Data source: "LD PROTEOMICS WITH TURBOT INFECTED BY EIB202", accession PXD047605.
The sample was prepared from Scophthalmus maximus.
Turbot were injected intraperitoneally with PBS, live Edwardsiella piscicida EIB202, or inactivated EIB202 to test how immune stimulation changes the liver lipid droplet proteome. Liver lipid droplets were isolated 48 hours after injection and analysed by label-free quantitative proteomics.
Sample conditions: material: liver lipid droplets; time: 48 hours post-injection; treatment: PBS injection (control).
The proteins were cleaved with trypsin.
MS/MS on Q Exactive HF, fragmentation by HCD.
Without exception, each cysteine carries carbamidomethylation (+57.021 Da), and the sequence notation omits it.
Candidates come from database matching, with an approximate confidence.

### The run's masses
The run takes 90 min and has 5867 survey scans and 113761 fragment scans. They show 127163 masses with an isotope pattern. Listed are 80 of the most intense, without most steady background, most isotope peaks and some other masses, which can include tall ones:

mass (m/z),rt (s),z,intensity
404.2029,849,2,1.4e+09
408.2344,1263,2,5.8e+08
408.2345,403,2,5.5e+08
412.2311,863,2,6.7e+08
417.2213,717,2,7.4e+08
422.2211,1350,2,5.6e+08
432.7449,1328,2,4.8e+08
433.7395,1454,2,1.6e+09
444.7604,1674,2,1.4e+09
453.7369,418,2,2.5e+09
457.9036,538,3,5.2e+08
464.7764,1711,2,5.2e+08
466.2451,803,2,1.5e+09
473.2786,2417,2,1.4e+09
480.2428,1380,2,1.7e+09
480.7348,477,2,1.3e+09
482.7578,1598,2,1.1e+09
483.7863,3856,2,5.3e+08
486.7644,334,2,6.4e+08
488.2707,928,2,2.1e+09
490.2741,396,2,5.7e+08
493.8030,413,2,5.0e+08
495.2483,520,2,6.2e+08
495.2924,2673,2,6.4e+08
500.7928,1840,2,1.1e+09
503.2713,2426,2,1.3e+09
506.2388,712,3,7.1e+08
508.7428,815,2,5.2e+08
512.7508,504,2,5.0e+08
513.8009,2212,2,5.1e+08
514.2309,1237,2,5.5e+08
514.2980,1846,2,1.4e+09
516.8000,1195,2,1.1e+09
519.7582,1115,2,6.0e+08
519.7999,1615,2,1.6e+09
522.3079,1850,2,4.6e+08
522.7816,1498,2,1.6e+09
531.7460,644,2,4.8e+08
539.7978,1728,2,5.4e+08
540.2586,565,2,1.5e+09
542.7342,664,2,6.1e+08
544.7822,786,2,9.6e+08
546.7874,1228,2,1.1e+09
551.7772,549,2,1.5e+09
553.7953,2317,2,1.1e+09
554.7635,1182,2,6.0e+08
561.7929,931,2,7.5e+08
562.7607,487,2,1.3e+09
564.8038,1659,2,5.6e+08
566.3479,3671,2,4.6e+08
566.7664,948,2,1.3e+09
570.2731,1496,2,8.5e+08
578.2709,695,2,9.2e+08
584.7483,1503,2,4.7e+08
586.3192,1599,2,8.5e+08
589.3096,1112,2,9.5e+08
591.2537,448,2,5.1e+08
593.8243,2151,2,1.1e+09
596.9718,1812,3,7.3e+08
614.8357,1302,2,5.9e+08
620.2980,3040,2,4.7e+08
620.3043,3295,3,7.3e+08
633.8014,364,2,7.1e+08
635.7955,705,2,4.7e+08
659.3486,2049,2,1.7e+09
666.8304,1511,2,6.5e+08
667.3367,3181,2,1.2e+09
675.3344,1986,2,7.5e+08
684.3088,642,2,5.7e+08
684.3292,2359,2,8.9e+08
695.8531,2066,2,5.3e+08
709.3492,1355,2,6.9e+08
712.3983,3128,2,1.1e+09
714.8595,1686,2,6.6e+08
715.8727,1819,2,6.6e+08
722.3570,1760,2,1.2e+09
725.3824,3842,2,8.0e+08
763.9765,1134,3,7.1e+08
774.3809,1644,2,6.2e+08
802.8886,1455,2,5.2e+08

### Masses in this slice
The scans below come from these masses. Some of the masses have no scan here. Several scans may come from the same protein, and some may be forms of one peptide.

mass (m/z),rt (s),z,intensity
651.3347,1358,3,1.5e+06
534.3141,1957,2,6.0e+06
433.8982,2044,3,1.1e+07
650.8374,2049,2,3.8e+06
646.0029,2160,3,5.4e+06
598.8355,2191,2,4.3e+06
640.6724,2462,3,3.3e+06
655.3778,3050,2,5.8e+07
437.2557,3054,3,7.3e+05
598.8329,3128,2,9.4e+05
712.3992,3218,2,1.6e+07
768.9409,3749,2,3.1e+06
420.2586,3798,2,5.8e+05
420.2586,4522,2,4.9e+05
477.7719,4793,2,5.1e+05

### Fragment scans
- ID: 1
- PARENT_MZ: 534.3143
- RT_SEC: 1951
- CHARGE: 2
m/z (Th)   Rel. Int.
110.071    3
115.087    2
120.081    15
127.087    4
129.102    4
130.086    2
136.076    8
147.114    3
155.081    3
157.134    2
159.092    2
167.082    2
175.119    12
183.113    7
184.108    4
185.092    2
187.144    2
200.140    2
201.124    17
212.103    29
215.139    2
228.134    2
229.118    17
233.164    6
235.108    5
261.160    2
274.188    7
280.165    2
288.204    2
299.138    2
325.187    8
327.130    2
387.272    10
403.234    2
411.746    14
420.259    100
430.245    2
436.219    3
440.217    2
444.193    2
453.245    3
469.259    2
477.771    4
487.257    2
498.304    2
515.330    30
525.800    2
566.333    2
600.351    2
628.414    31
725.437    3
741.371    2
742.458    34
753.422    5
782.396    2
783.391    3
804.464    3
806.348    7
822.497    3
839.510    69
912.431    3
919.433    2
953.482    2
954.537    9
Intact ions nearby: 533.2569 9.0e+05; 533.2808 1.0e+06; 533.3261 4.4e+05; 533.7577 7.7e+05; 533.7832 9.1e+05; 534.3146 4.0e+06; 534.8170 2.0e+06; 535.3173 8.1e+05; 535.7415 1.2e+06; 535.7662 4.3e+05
Shortlist:
#1 IDPNIQIVR - secure, 99%
Protein: Keratin 8 (LOC118316376, A0A8D2ZVV4) (or a close relative)
Assigned peaks: 175.119 [y1+], 184.108 [internal-PN-CO], 200.140 [internal-NI-CO], 201.124 [a2+], 212.103 [internal-PN], 228.134 [internal-NI], 229.118 [b2+], 274.188 [y2+], 325.187 [internal-PNI], 327.130 [internal-DPN], 387.272 [y3+], 411.746 [y7-NH3++], 420.259 [y7++], 440.217 [b4+], 453.245 [internal-PNIQ], 469.259 [y8-NH3++], 477.771 [y8++], 498.304 [y4-NH3+], 515.330 [y4+], 525.800 [p-NH3++], 566.333 [internal-PNIQI], 628.414 [y5+], 725.437 [y6-NH3+], 742.458 [y6+], 839.510 [y7+], 954.537 [y8+]

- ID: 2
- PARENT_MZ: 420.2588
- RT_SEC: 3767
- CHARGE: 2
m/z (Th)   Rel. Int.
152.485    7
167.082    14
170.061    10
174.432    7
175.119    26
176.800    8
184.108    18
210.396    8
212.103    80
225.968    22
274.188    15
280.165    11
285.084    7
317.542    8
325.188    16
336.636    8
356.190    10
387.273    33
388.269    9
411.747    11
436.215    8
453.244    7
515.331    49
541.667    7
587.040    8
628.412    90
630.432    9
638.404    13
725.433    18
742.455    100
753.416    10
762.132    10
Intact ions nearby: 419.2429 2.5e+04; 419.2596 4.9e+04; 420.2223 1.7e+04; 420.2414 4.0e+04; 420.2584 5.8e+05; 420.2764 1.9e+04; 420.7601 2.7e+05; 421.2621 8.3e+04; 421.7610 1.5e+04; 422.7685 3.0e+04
Compared with scan 1, this peptide measures about 228.11 Da lighter. The peaks in common include that scan's y1+, y2+, y3+, y4+, y5+ and y6+. Moved by the same mass: scan 1's b4+ to 212.103 (b2+ here).
Shortlist:
#1 PNIQIVR - secure, 99%
Protein: Keratin 8 (LOC118316376, A0A8D2ZVV4) (or a close relative)
Assigned peaks: 175.119 [y1+], 184.108 [a2+], 212.103 [b2+], 274.188 [y2+], 325.188 [b3+], 387.273 [y3+], 411.747 [p-NH3++], 453.244 [b4+], 515.331 [y4+], 628.412 [y5+], 725.433 [y6-NH3+], 742.455 [y6+]

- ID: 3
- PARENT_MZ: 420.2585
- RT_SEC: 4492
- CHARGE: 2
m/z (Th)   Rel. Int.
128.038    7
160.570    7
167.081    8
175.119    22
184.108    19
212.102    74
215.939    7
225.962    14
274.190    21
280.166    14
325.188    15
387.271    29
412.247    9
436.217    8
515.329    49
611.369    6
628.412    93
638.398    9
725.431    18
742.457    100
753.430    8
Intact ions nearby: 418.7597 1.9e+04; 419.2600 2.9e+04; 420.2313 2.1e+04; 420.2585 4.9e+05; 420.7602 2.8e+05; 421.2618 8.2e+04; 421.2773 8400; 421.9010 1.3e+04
Same precursor as scan 2, but 12 min later. Recurring here: that scan's b2+, b3+, y1+, y2+, y3+, y4+, y5+ and y6+.
Shortlist:
#1 PNIQIVR - secure, 99%
Protein: Keratin 8 (LOC118316376, A0A8D2ZVV4) (or a close relative)
Assigned peaks: 175.119 [y1+], 184.108 [a2+], 212.102 [b2+], 274.190 [y2+], 325.188 [b3+], 387.271 [y3+], 436.217 [b4-NH3+], 515.329 [y4+], 628.412 [y5+], 725.431 [y6-NH3+], 742.457 [y6+]

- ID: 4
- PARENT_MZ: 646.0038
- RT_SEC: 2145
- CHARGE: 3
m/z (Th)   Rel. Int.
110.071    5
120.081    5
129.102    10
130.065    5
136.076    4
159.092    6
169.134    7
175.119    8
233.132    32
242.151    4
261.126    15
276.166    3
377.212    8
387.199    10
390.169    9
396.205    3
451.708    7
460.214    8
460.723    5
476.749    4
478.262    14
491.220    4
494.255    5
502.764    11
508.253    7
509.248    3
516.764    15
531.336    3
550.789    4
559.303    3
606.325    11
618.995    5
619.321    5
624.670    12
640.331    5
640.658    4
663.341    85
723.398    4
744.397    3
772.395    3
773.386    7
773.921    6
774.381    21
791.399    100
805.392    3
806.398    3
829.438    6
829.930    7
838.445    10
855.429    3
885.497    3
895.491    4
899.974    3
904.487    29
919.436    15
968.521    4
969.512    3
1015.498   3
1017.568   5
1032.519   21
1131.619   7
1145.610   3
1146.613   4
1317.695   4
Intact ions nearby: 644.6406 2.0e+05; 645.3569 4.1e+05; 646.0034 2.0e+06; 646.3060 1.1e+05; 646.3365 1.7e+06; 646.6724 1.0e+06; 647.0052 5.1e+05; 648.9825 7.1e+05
Shortlist:
#1 M(+15.99)LETKWNLLQGQTTTR - secure, 99%
Protein: Keratin 8 (LOC118316376, A0A8D2ZVV4) (or a close relative)
Assigned peaks: 159.092 [immonium W], 175.119 [y1+], 233.132 [a2+], 242.151 [internal-LQ], 261.126 [b2+], 276.166 [y2+], 377.212 [y3+], 387.199 [y7-H2O++], 390.169 [b3+], 396.205 [y7++], 451.708 [b7-NH3++], 478.262 [y4+], 491.220 [b4+], 508.253 [b8-NH3++], 516.764 [b8++], 606.325 [y5+], 624.670 [p-CH4SO+++], 640.331 [p-NH3+++], 663.341 [y6+], 723.398 [y12++], 773.386 [y7-H2O+], 773.921 [y13++], 774.381 [y7-NH3+], 791.399 [y7+], 805.392 [b6+], 806.398 [b6+ 13C], 829.438 [y14-H2O++], 829.930 [y14-NH3++], 838.445 [y14++], 904.487 [y8+], 919.436 [b7+], 968.521 [b8-CH4SO+], 1015.498 [b8-NH3+], 1017.568 [y9+], 1032.519 [b8+], 1131.619 [y10+], 1145.610 [b9+], 1146.613 [b9+ 13C], 1317.695 [y11+]

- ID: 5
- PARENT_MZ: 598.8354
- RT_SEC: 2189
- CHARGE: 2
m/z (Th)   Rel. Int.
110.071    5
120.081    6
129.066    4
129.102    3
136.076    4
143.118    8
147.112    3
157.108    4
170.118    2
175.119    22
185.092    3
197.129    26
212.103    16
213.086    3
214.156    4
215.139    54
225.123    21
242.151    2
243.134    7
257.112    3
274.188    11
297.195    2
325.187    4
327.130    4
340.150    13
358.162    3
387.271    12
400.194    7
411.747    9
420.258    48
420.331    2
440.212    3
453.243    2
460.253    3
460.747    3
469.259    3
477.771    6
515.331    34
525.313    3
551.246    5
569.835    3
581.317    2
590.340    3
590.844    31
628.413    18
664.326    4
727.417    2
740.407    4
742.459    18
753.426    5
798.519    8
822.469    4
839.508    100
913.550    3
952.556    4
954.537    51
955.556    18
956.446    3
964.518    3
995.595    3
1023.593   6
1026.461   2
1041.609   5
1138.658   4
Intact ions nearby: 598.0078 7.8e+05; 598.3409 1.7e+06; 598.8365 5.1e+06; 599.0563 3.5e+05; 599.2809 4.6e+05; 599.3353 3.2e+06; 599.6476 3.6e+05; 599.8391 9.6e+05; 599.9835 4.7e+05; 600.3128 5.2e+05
Compared with scan 1, the neutral mass is about 129.04 Da heavier. The peaks in common include scan 1's y3+, y4+, y5+, y6+, y7+, y7++, y8+ and y8++. Shifted by that mass: scan 1's b2+ to 358.162 (b3+ here).
Shortlist:
#1 EIDPNIQIVR - secure, 99%
Protein: Keratin 8 (LOC118316376, A0A8D2ZVV4) (or a close relative)
Assigned peaks: 157.108 [y1-H2O+], 175.119 [y1+], 185.092 [internal-DP-CO], 212.103 [internal-PN], 213.086 [internal-DP], 214.156 [internal-IQ-CO], 215.139 [a2+], 225.123 [b2-H2O+], 242.151 [internal-IQ], 243.134 [b2+], 274.188 [y2+], 325.187 [internal-PNI], 327.130 [internal-DPN], 340.150 [b3-H2O+], 358.162 [b3+], 387.271 [y3+], 411.747 [y7-NH3++], 420.258 [y7++], 440.212 [internal-IDPN], 453.243 [internal-PNIQ], 469.259 [y8-NH3++], 477.771 [y8++], 515.331 [y4+], 525.313 [y9-H2O++], 551.246 [b5-H2O+], 628.413 [y5+], 664.326 [b6-H2O+], 742.459 [y6+], 839.508 [y7+], 954.537 [y8+]

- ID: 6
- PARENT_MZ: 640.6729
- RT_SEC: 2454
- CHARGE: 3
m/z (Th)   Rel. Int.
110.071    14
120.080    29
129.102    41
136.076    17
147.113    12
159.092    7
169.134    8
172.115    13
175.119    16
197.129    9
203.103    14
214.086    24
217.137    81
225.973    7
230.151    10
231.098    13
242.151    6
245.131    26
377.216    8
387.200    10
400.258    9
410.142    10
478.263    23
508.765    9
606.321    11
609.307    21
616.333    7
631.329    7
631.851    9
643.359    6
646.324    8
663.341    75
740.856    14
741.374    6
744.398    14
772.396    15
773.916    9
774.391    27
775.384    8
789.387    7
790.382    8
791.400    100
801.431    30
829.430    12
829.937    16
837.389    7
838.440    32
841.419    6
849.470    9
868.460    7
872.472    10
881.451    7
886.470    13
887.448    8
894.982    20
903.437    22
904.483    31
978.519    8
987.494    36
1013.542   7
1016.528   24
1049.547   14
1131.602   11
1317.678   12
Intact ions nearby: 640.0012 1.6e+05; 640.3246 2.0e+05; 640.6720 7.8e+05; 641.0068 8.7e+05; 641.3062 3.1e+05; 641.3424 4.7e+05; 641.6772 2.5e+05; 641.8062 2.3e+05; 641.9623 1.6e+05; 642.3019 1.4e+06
Compared with scan 4, this peptide measures about 15.99 Da lighter. Recurring here: scan 4's y5+, y6+, y7+, y8+, y10+, y11+, y13++ and y14++. Shifted by that mass, divided by the ion's charge: that scan's b2+ to 245.131, b6+ to 789.387, b7+ to 903.437, b8+ to 1016.528, b8++ to 508.765.
Shortlist:
#1 MLETKWNLLQGQTTTR - secure, 99%
Protein: Keratin 8 (LOC118316376, A0A8D2ZVV4) (or a close relative)
Assigned peaks: 159.092 [immonium W], 175.119 [y1+], 203.103 [internal-TT], 217.137 [a2+], 230.151 [internal-TK], 231.098 [internal-ET], 242.151 [internal-LQ], 245.131 [b2+], 377.216 [y3+], 387.200 [y7-H2O++], 478.263 [y4+], 508.765 [b8++], 606.321 [y5+], 646.324 [y6-NH3+], 663.341 [y6+], 772.396 [b13++], 773.916 [y13++], 789.387 [b6+], 791.400 [y7+], 829.430 [y14-H2O++], 829.937 [y14-NH3++], 838.440 [y14++], 886.470 [y8-H2O+], 887.448 [y8-NH3+], 894.982 [y15++], 903.437 [b7+], 904.483 [y8+], 1016.528 [b8+], 1131.602 [y10+], 1317.678 [y11+]

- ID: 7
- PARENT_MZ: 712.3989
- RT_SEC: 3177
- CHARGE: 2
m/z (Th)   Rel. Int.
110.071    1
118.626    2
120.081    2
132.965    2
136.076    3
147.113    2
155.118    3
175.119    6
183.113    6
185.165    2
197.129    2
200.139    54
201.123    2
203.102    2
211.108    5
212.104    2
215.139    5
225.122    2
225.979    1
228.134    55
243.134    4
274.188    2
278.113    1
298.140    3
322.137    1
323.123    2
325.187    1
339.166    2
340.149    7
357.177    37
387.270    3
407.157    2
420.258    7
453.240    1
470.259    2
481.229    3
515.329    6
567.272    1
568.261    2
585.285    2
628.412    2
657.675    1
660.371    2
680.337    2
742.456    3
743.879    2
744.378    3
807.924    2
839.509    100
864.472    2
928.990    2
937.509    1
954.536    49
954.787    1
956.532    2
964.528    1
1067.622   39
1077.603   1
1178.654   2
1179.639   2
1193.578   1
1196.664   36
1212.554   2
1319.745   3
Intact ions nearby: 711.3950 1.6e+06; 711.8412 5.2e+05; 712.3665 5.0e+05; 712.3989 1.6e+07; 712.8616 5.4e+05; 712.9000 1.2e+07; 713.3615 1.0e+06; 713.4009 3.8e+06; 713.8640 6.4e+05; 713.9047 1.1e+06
Against scan 5, the neutral mass is about 227.13 Da heavier. Recurring here: that scan's y2+, y3+, y4+, y5+, y6+, y7+, y7++ and y8+. Shifted by that mass: scan 5's b2+ to 470.259 (b4+ here), b3+ to 585.285 (b5+ here).
Shortlist:
#1 NLEIDPNIQIVR - secure, 99%
Protein: Keratin 8 (LOC118316376, A0A8D2ZVV4) (or a close relative)
Assigned peaks: 175.119 [y1+], 200.139 [a2+], 211.108 [b2-NH3+], 212.104 [internal-PN], 215.139 [internal-LE-CO], 225.122 [internal-LE-H2O], 228.134 [b2+], 243.134 [internal-LE], 274.188 [y2+], 325.187 [internal-PNI], 339.166 [b3-H2O+], 340.149 [b3-NH3+], 357.177 [b3+], 387.270 [y3+], 420.258 [y7++], 470.259 [b4+], 515.329 [y4+], 567.272 [b5-H2O+], 568.261 [b5-NH3+], 585.285 [b5+], 628.412 [y5+], 742.456 [y6+], 839.509 [y7+], 937.509 [y8-NH3+], 954.536 [y8+], 1067.622 [y9+], 1178.654 [y10-H2O+], 1179.639 [y10-NH3+], 1196.664 [y10+]

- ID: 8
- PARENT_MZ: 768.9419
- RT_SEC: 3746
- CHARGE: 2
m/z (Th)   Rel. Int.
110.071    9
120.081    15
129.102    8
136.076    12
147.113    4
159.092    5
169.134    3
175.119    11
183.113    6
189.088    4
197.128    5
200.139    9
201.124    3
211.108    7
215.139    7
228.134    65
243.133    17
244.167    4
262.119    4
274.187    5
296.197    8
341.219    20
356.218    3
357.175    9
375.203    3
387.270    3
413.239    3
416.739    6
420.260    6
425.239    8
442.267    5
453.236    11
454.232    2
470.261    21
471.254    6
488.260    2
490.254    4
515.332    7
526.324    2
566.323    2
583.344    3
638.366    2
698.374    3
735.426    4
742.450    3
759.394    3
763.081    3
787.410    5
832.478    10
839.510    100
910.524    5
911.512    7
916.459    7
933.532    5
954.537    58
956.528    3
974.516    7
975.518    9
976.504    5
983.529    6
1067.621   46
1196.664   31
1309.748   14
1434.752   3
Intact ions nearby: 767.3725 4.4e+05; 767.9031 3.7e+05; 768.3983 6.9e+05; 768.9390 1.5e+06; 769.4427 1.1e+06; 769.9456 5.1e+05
Against scan 7, this peptide measures about 113.09 Da heavier. Recurring here: scan 7's y3+, y4+, y6+, y7+, y7++, y8+, y9+ and y10+. Moved by the same mass: scan 7's b2+ to 341.219 (b3+ here), b3+ to 470.261 (b4+ here), b4+ to 583.344 (b5+ here), b5+ to 698.374 (b6+ here).
Shortlist:
#1 LNLEIDPNIQIVR - secure, 99%
Protein: Keratin 8 (LOC118316376, A0A8D2ZVV4) (or a close relative)
Assigned peaks: 175.119 [y1+], 200.139 [a2+], 211.108 [b2-NH3+], 215.139 [internal-LE-CO], 228.134 [b2+], 243.133 [internal-LE], 274.187 [y2+], 341.219 [b3+], 356.218 [internal-LEI], 357.175 [internal-NLE], 387.270 [y3+], 420.260 [y7++], 442.267 [a4+], 453.236 [b4-NH3+], 470.261 [b4+], 515.332 [y4+], 566.323 [b5-NH3+], 583.344 [b5+], 698.374 [b6+], 742.450 [y6+], 839.510 [y7+], 954.537 [y8+], 1067.621 [y9+], 1196.664 [y10+], 1309.748 [y11+]

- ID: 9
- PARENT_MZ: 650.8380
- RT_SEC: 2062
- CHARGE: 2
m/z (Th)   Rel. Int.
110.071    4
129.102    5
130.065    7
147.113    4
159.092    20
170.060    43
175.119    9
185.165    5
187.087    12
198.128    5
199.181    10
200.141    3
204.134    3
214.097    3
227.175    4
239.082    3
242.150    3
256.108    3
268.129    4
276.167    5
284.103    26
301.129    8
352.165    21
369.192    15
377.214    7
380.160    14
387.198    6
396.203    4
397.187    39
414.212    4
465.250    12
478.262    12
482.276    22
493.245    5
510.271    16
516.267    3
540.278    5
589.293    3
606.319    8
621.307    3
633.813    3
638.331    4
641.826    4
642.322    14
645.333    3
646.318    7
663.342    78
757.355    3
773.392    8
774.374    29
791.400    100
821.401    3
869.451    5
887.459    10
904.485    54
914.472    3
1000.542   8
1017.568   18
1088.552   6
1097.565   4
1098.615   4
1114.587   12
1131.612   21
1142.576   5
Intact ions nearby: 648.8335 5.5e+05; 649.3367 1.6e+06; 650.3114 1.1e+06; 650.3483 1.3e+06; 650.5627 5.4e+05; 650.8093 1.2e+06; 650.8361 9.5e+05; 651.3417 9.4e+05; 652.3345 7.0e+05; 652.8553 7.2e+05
Against scan 6, the neutral mass is about 619.34 Da lighter. The peaks in common include scan 6's y1+, y3+, y4+, y5+, y6+, y7+ and y8+. Shifted by that mass: scan 6's b7+ to 284.103 (b2+ here), b8+ to 397.187 (b3+ here).
Shortlist:
#1 WN(-17.03)LLQGQTTTR - favoured, 65%
Protein: Keratin 8 (LOC118316376, A0A8D2ZVV4) (or a close relative), if the peptide is right
Assigned peaks: 159.092 [immonium W], 175.119 [y1+], 199.181 [internal-LL-CO], 227.175 [internal-LL], 242.150 [internal-LQ], 256.108 [a2+], 276.167 [y2+], 284.103 [b2+], 369.192 [a3+], 377.214 [y3+], 380.160 [b3-NH3+], 387.198 [y7-H2O++], 396.203 [y7++], 397.187 [b3+], 478.262 [y4+], 482.276 [a4+], 493.245 [b4-NH3+], 510.271 [b4+], 589.293 [y5-NH3+], 606.319 [y5+], 621.307 [b5-NH3+], 638.331 [b5+], 641.826 [p-H2O++], 642.322 [p-NH3++], 645.333 [y6-H2O+], 646.318 [y6-NH3+], 663.342 [y6+], 773.392 [y7-H2O+], 774.374 [y7-NH3+], 791.400 [y7+], 887.459 [y8-NH3+], 904.485 [y8+], 1000.542 [y9-NH3+], 1017.568 [y9+], 1097.565 [y10-NH3+], 1114.587 [y10+]

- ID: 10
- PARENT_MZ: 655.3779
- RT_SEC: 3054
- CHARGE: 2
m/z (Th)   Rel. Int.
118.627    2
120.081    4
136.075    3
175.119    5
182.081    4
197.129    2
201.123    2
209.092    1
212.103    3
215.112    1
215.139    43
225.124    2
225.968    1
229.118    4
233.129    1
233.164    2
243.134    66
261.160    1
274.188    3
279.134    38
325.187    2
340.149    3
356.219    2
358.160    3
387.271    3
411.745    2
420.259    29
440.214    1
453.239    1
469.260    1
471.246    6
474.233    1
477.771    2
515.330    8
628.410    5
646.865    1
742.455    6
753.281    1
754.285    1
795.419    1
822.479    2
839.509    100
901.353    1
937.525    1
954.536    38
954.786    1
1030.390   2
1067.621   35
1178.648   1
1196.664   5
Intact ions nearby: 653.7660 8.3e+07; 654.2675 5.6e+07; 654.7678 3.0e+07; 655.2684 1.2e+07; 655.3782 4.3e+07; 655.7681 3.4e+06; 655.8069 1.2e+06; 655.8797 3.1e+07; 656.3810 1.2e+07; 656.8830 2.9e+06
Compared with scan 5, the neutral mass is about 113.08 Da heavier. Shared peaks include scan 5's y3+, y4+, y5+, y6+, y7+, y7++, y8+ and y8++. Moved by the same mass: scan 5's b2+ to 356.219 (b3+ here), b3+ to 471.246 (b4+ here).
Shortlist:
#1 LEIDPNIQIVR - secure, 99%
Protein: Keratin 8 (LOC118316376, A0A8D2ZVV4) (or a close relative)
Assigned peaks: 175.119 [y1+], 201.123 [internal-ID-CO], 212.103 [internal-PN], 215.139 [a2+], 225.124 [b2-H2O+], 229.118 [internal-ID], 243.134 [b2+], 274.188 [y2+], 325.187 [internal-PNI], 340.149 [internal-EID-H2O], 356.219 [b3+], 358.160 [internal-EID], 387.271 [y3+], 411.745 [y7-NH3++], 420.259 [y7++], 440.214 [internal-IDPN], 453.239 [b4-H2O+], 469.260 [y8-NH3++], 471.246 [b4+], 477.771 [y8++], 515.330 [y4+], 628.410 [y5+], 646.865 [p-NH3++], 742.455 [y6+], 795.419 [b7+], 822.479 [y7-NH3+], 839.509 [y7+], 954.536 [y8+], 1067.621 [y9+], 1178.648 [y10-H2O+], 1196.664 [y10+]

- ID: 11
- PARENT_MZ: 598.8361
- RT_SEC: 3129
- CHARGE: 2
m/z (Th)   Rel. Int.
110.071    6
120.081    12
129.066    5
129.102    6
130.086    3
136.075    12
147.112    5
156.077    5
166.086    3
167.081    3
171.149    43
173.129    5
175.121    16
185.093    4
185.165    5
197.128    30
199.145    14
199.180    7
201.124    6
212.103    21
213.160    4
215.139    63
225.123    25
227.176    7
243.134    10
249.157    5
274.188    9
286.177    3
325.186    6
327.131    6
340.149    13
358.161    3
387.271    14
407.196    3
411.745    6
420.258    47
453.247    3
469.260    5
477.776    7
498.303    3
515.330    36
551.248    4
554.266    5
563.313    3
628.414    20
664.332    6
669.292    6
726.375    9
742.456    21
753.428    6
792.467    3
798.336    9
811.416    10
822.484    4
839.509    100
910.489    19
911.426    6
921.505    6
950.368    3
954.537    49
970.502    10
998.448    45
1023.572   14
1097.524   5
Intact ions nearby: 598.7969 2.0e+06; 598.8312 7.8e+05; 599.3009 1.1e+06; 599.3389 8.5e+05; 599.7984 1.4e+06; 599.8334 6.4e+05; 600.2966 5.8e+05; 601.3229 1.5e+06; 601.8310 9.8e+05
The same precursor as scan 5, but 16 min later. Recurring here: that scan's y3+, y4+, y5+, y6+, y7+, y7++, y8+ and y8++.
Shortlist:
#1 EIDPNIQIVR - secure, 99%
Protein: Keratin 8 (LOC118316376, A0A8D2ZVV4) (or a close relative)
Assigned peaks: 175.121 [y1+], 185.165 [internal-IV-CO], 212.103 [internal-PN], 213.160 [internal-IV], 215.139 [a2+], 225.123 [b2-H2O+], 243.134 [b2+], 274.188 [y2+], 325.186 [internal-PNI], 327.131 [internal-DPN], 340.149 [b3-H2O+], 358.161 [b3+], 387.271 [y3+], 411.745 [y7-NH3++], 420.258 [y7++], 453.247 [internal-PNIQ], 469.260 [y8-NH3++], 477.776 [y8++], 498.303 [y4-NH3+], 515.330 [y4+], 551.248 [b5-H2O+], 628.414 [y5+], 664.332 [b6-H2O+], 742.456 [y6+], 822.484 [y7-NH3+], 839.509 [y7+], 954.537 [y8+]

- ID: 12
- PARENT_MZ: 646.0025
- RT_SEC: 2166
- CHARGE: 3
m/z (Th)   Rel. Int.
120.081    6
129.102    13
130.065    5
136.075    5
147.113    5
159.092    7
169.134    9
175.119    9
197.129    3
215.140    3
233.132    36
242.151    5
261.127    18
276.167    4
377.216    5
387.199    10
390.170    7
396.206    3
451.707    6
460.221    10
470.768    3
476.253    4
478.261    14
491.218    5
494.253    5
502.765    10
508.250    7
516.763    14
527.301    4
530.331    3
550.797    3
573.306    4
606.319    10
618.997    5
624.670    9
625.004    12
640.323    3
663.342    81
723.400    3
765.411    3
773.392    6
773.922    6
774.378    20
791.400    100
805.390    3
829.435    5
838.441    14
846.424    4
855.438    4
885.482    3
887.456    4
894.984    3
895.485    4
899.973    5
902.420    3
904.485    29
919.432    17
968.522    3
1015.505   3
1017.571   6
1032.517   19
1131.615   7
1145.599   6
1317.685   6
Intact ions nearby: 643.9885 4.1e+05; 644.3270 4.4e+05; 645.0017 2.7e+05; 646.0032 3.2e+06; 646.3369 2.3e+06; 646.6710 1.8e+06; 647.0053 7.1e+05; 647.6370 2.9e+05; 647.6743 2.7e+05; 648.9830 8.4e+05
The same precursor as scan 4 and at about the same time. The peaks in common include that scan's y7++, y8+, y9+, y10+, y11+, y12++, y13++ and y14++.
Shortlist:
#1 M(+15.99)LETKWNLLQGQTTTR - secure, 99%
Protein: Keratin 8 (LOC118316376, A0A8D2ZVV4) (or a close relative)
Assigned peaks: 159.092 [immonium W], 175.119 [y1+], 197.129 [b2-CH4SO+], 233.132 [a2+], 242.151 [internal-LQ], 261.127 [b2+], 276.167 [y2+], 377.216 [y3+], 387.199 [y7-H2O++], 390.170 [b3+], 396.206 [y7++], 451.707 [b7-NH3++], 460.221 [b7++], 478.261 [y4+], 491.218 [b4+], 508.250 [b8-NH3++], 516.763 [b8++], 527.301 [internal-WNLL], 573.306 [b9++], 606.319 [y5+], 624.670 [p-CH4SO+++], 625.004 [p-CH4SO+++ 13C], 640.323 [p-NH3+++], 663.342 [y6+], 723.400 [y12++], 765.411 [y13-NH3++], 773.392 [y7-H2O+], 773.922 [y13++], 774.378 [y7-NH3+], 791.400 [y7+], 805.390 [b6+], 829.435 [y14-H2O++], 838.441 [y14++], 855.438 [b7-CH4SO+], 887.456 [y8-NH3+], 894.984 [y15++], 895.485 [y15++ 13C], 904.485 [y8+], 919.432 [b7+], 968.522 [b8-CH4SO+], 1017.571 [y9+], 1032.517 [b8+], 1131.615 [y10+], 1145.599 [b9+], 1317.685 [y11+]

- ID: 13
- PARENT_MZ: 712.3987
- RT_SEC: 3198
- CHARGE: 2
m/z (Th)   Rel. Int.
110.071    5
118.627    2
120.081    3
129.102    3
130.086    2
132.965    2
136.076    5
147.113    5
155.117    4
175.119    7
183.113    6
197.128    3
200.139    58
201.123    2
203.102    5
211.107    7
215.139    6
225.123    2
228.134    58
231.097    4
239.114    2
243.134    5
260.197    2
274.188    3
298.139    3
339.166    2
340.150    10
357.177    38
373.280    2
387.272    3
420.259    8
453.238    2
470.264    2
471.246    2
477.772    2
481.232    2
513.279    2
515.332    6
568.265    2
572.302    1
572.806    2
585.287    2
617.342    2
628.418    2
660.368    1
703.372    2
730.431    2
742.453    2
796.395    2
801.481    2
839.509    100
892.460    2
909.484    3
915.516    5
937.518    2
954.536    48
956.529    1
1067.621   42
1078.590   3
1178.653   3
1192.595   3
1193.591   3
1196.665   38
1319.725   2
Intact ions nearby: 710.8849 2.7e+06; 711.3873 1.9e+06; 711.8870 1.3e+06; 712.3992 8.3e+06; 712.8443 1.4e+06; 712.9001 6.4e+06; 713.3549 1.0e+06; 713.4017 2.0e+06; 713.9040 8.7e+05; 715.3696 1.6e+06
The same precursor as scan 7 and at about the same time. Recurring here: that scan's y4+, y5+, y6+, y7+, y7++, y8+, y9+ and y10+.
Shortlist:
#1 NLEIDPNIQIVR - secure, 99%
Protein: Keratin 8 (LOC118316376, A0A8D2ZVV4) (or a close relative)
Assigned peaks: 175.119 [y1+], 200.139 [a2+], 211.107 [b2-NH3+], 215.139 [internal-LE-CO], 225.123 [internal-LE-H2O], 228.134 [b2+], 243.134 [internal-LE], 274.188 [y2+], 339.166 [b3-H2O+], 340.150 [b3-NH3+], 357.177 [b3+], 387.272 [y3+], 420.259 [y7++], 453.238 [b4-NH3+], 470.264 [b4+], 471.246 [internal-LEID], 477.772 [y8++], 515.332 [y4+], 568.265 [b5-NH3+], 585.287 [b5+], 628.418 [y5+], 742.453 [y6+], 839.509 [y7+], 937.518 [y8-NH3+], 954.536 [y8+], 1067.621 [y9+], 1178.653 [y10-H2O+], 1196.665 [y10+]

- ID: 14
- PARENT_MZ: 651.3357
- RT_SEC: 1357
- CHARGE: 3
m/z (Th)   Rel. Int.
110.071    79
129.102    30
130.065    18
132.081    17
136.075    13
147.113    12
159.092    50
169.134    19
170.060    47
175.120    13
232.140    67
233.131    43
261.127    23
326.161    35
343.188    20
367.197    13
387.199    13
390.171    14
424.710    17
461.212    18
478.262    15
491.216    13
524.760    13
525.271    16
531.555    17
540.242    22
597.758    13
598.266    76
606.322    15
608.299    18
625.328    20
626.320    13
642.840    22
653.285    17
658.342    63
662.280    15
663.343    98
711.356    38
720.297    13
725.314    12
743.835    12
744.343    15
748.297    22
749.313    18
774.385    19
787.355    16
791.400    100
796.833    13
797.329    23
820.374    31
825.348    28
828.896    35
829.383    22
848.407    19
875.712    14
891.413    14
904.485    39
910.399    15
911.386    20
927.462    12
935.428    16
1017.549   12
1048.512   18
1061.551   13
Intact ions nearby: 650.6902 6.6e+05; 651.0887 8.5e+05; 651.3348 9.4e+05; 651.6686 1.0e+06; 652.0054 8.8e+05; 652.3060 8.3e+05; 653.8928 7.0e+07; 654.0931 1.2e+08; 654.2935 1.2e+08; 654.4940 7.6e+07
Against scan 4, the neutral mass is about 16.00 Da heavier. The peaks in common include scan 4's b3+, b4+, y1+, y4+, y5+, y6+, y7+ and y8+. Moved by the same mass, divided by the ion's charge: that scan's b7+ to 935.428, b8+ to 1048.512, b8++ to 524.760.
Shortlist:
#1 M(+15.99)LETKW(+15.99)NLLQGQTTTR - favoured, 70%
Protein: Keratin 8 (LOC118316376, A0A8D2ZVV4) (or a close relative), if the peptide is right
Assigned peaks: 159.092 [immonium W], 175.120 [y1+], 233.131 [a2+], 261.127 [b2+], 387.199 [y7-H2O++], 390.171 [b3+], 478.262 [y4+], 491.216 [b4+], 524.760 [b8++], 606.322 [y5+], 658.342 [y11-H2O++], 663.343 [y6+], 791.400 [y7+], 904.485 [y8+], 935.428 [b7+], 1048.512 [b8+]

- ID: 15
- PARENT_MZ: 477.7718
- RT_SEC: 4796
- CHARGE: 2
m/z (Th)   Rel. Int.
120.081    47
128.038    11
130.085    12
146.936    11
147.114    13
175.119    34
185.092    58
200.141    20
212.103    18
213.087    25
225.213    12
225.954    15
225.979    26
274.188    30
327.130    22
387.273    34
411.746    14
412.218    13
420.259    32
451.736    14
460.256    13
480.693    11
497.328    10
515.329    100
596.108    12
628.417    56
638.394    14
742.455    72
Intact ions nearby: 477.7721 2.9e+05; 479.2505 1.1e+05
Against scan 1, the neutral mass is about 113.09 Da lighter. Shared peaks include scan 1's y1+, y2+, y3+, y4+, y5+, y6+ and y7++. Moved by the same mass: that scan's b4+ to 327.130 (b3+ here).
Shortlist:
#1 DPNIQIVR - secure, 99%
Protein: Keratin 8 (LOC118316376, A0A8D2ZVV4) (or a close relative)
Assigned peaks: 175.119 [y1+], 185.092 [a2+], 212.103 [internal-PN], 213.087 [b2+], 274.188 [y2+], 327.130 [b3+], 387.273 [y3+], 411.746 [y7-NH3++], 420.259 [y7++], 515.329 [y4+], 628.417 [y5+], 742.455 [y6+]

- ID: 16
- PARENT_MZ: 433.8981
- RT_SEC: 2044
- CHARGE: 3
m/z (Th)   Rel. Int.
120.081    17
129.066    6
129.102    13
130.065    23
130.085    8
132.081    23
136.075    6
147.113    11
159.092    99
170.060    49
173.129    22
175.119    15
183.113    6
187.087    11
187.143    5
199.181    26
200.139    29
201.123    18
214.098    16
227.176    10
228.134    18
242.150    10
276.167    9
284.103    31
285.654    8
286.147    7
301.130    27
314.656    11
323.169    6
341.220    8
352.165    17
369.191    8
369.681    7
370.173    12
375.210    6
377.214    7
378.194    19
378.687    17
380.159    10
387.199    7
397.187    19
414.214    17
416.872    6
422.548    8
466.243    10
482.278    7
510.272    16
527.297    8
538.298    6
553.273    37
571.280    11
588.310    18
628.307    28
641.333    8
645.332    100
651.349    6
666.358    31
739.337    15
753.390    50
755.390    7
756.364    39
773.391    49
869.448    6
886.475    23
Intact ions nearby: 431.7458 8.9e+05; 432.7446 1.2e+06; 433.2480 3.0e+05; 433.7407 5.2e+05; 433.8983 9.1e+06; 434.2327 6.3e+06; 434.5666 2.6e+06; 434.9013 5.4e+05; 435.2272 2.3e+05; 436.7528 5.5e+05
Against scan 12, this peptide measures about 636.31 Da lighter. Shared peaks include scan 12's y1+, y2+ and y3+.
Shortlist:
#1 WNLLQGQT(-18.01)TTR - probable, 85%
Protein: Keratin 8 (LOC118316376, A0A8D2ZVV4) (or a close relative)
Assigned peaks: 159.092 [immonium W], 175.119 [y1+], 199.181 [internal-LL-CO], 200.139 [internal-NL-CO], 227.176 [internal-LL], 228.134 [internal-NL], 242.150 [internal-LQ], 276.167 [y2+], 284.103 [b2-NH3+], 285.654 [y5-H2O++], 286.147 [y5-NH3++], 301.130 [b2+], 314.656 [y6-NH3++], 323.169 [y6++], 341.220 [internal-NLL], 370.173 [internal-GQT(-18.01)T], 377.214 [y3+], 378.194 [y7-H2O++], 378.687 [y7-NH3++], 387.199 [y7++], 397.187 [b3-NH3+], 414.214 [b3+], 510.272 [b4-NH3+], 527.297 [b4+], 571.280 [y5-NH3+], 588.310 [y5+], 628.307 [y6-NH3+], 645.332 [y6+], 756.364 [y7-NH3+], 773.391 [y7+], 869.448 [y8-NH3+], 886.475 [y8+]

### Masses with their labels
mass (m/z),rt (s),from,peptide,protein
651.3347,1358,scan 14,M(+15.99)LETKW(+15.99)NLLQGQTTTR (uncertain),"Keratin 8 (A0A8D2ZVV4) (or a close relative), if the peptide is right"
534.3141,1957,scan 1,IDPNIQIVR,Keratin 8 (A0A8D2ZVV4) (or a close relative)
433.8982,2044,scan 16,WNLLQGQT(-18.01)TTR,Keratin 8 (A0A8D2ZVV4) (or a close relative)
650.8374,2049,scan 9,WN(-17.03)LLQGQTTTR (uncertain),"Keratin 8 (A0A8D2ZVV4) (or a close relative), if the peptide is right"
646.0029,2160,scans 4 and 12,M(+15.99)LETKWNLLQGQTTTR,Keratin 8 (A0A8D2ZVV4) (or a close relative)
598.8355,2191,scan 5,EIDPNIQIVR,Keratin 8 (A0A8D2ZVV4) (or a close relative)
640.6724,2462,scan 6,MLETKWNLLQGQTTTR,Keratin 8 (A0A8D2ZVV4) (or a close relative)
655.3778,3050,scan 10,LEIDPNIQIVR,Keratin 8 (A0A8D2ZVV4) (or a close relative)
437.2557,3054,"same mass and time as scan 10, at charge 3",LEIDPNIQIVR,Keratin 8 (A0A8D2ZVV4) (or a close relative)
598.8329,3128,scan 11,EIDPNIQIVR,Keratin 8 (A0A8D2ZVV4) (or a close relative)
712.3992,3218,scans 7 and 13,NLEIDPNIQIVR,Keratin 8 (A0A8D2ZVV4) (or a close relative)
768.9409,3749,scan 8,LNLEIDPNIQIVR,Keratin 8 (A0A8D2ZVV4) (or a close relative)
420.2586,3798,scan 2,PNIQIVR,Keratin 8 (A0A8D2ZVV4) (or a close relative)
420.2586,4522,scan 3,PNIQIVR,Keratin 8 (A0A8D2ZVV4) (or a close relative)
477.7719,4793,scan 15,DPNIQIVR,Keratin 8 (A0A8D2ZVV4) (or a close relative)

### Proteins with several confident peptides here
- Scans 1, 2, 3, 4, 5, 6, 7, 8, 10, 11, 12, 13, 15 and 16: 9 peptides of Keratin 8 (LOC118316376, A0A8D2ZVV4). These scans cover residues 203-215 and 245-260 of its 639 residues. Scans 9 and 14 may belong here too.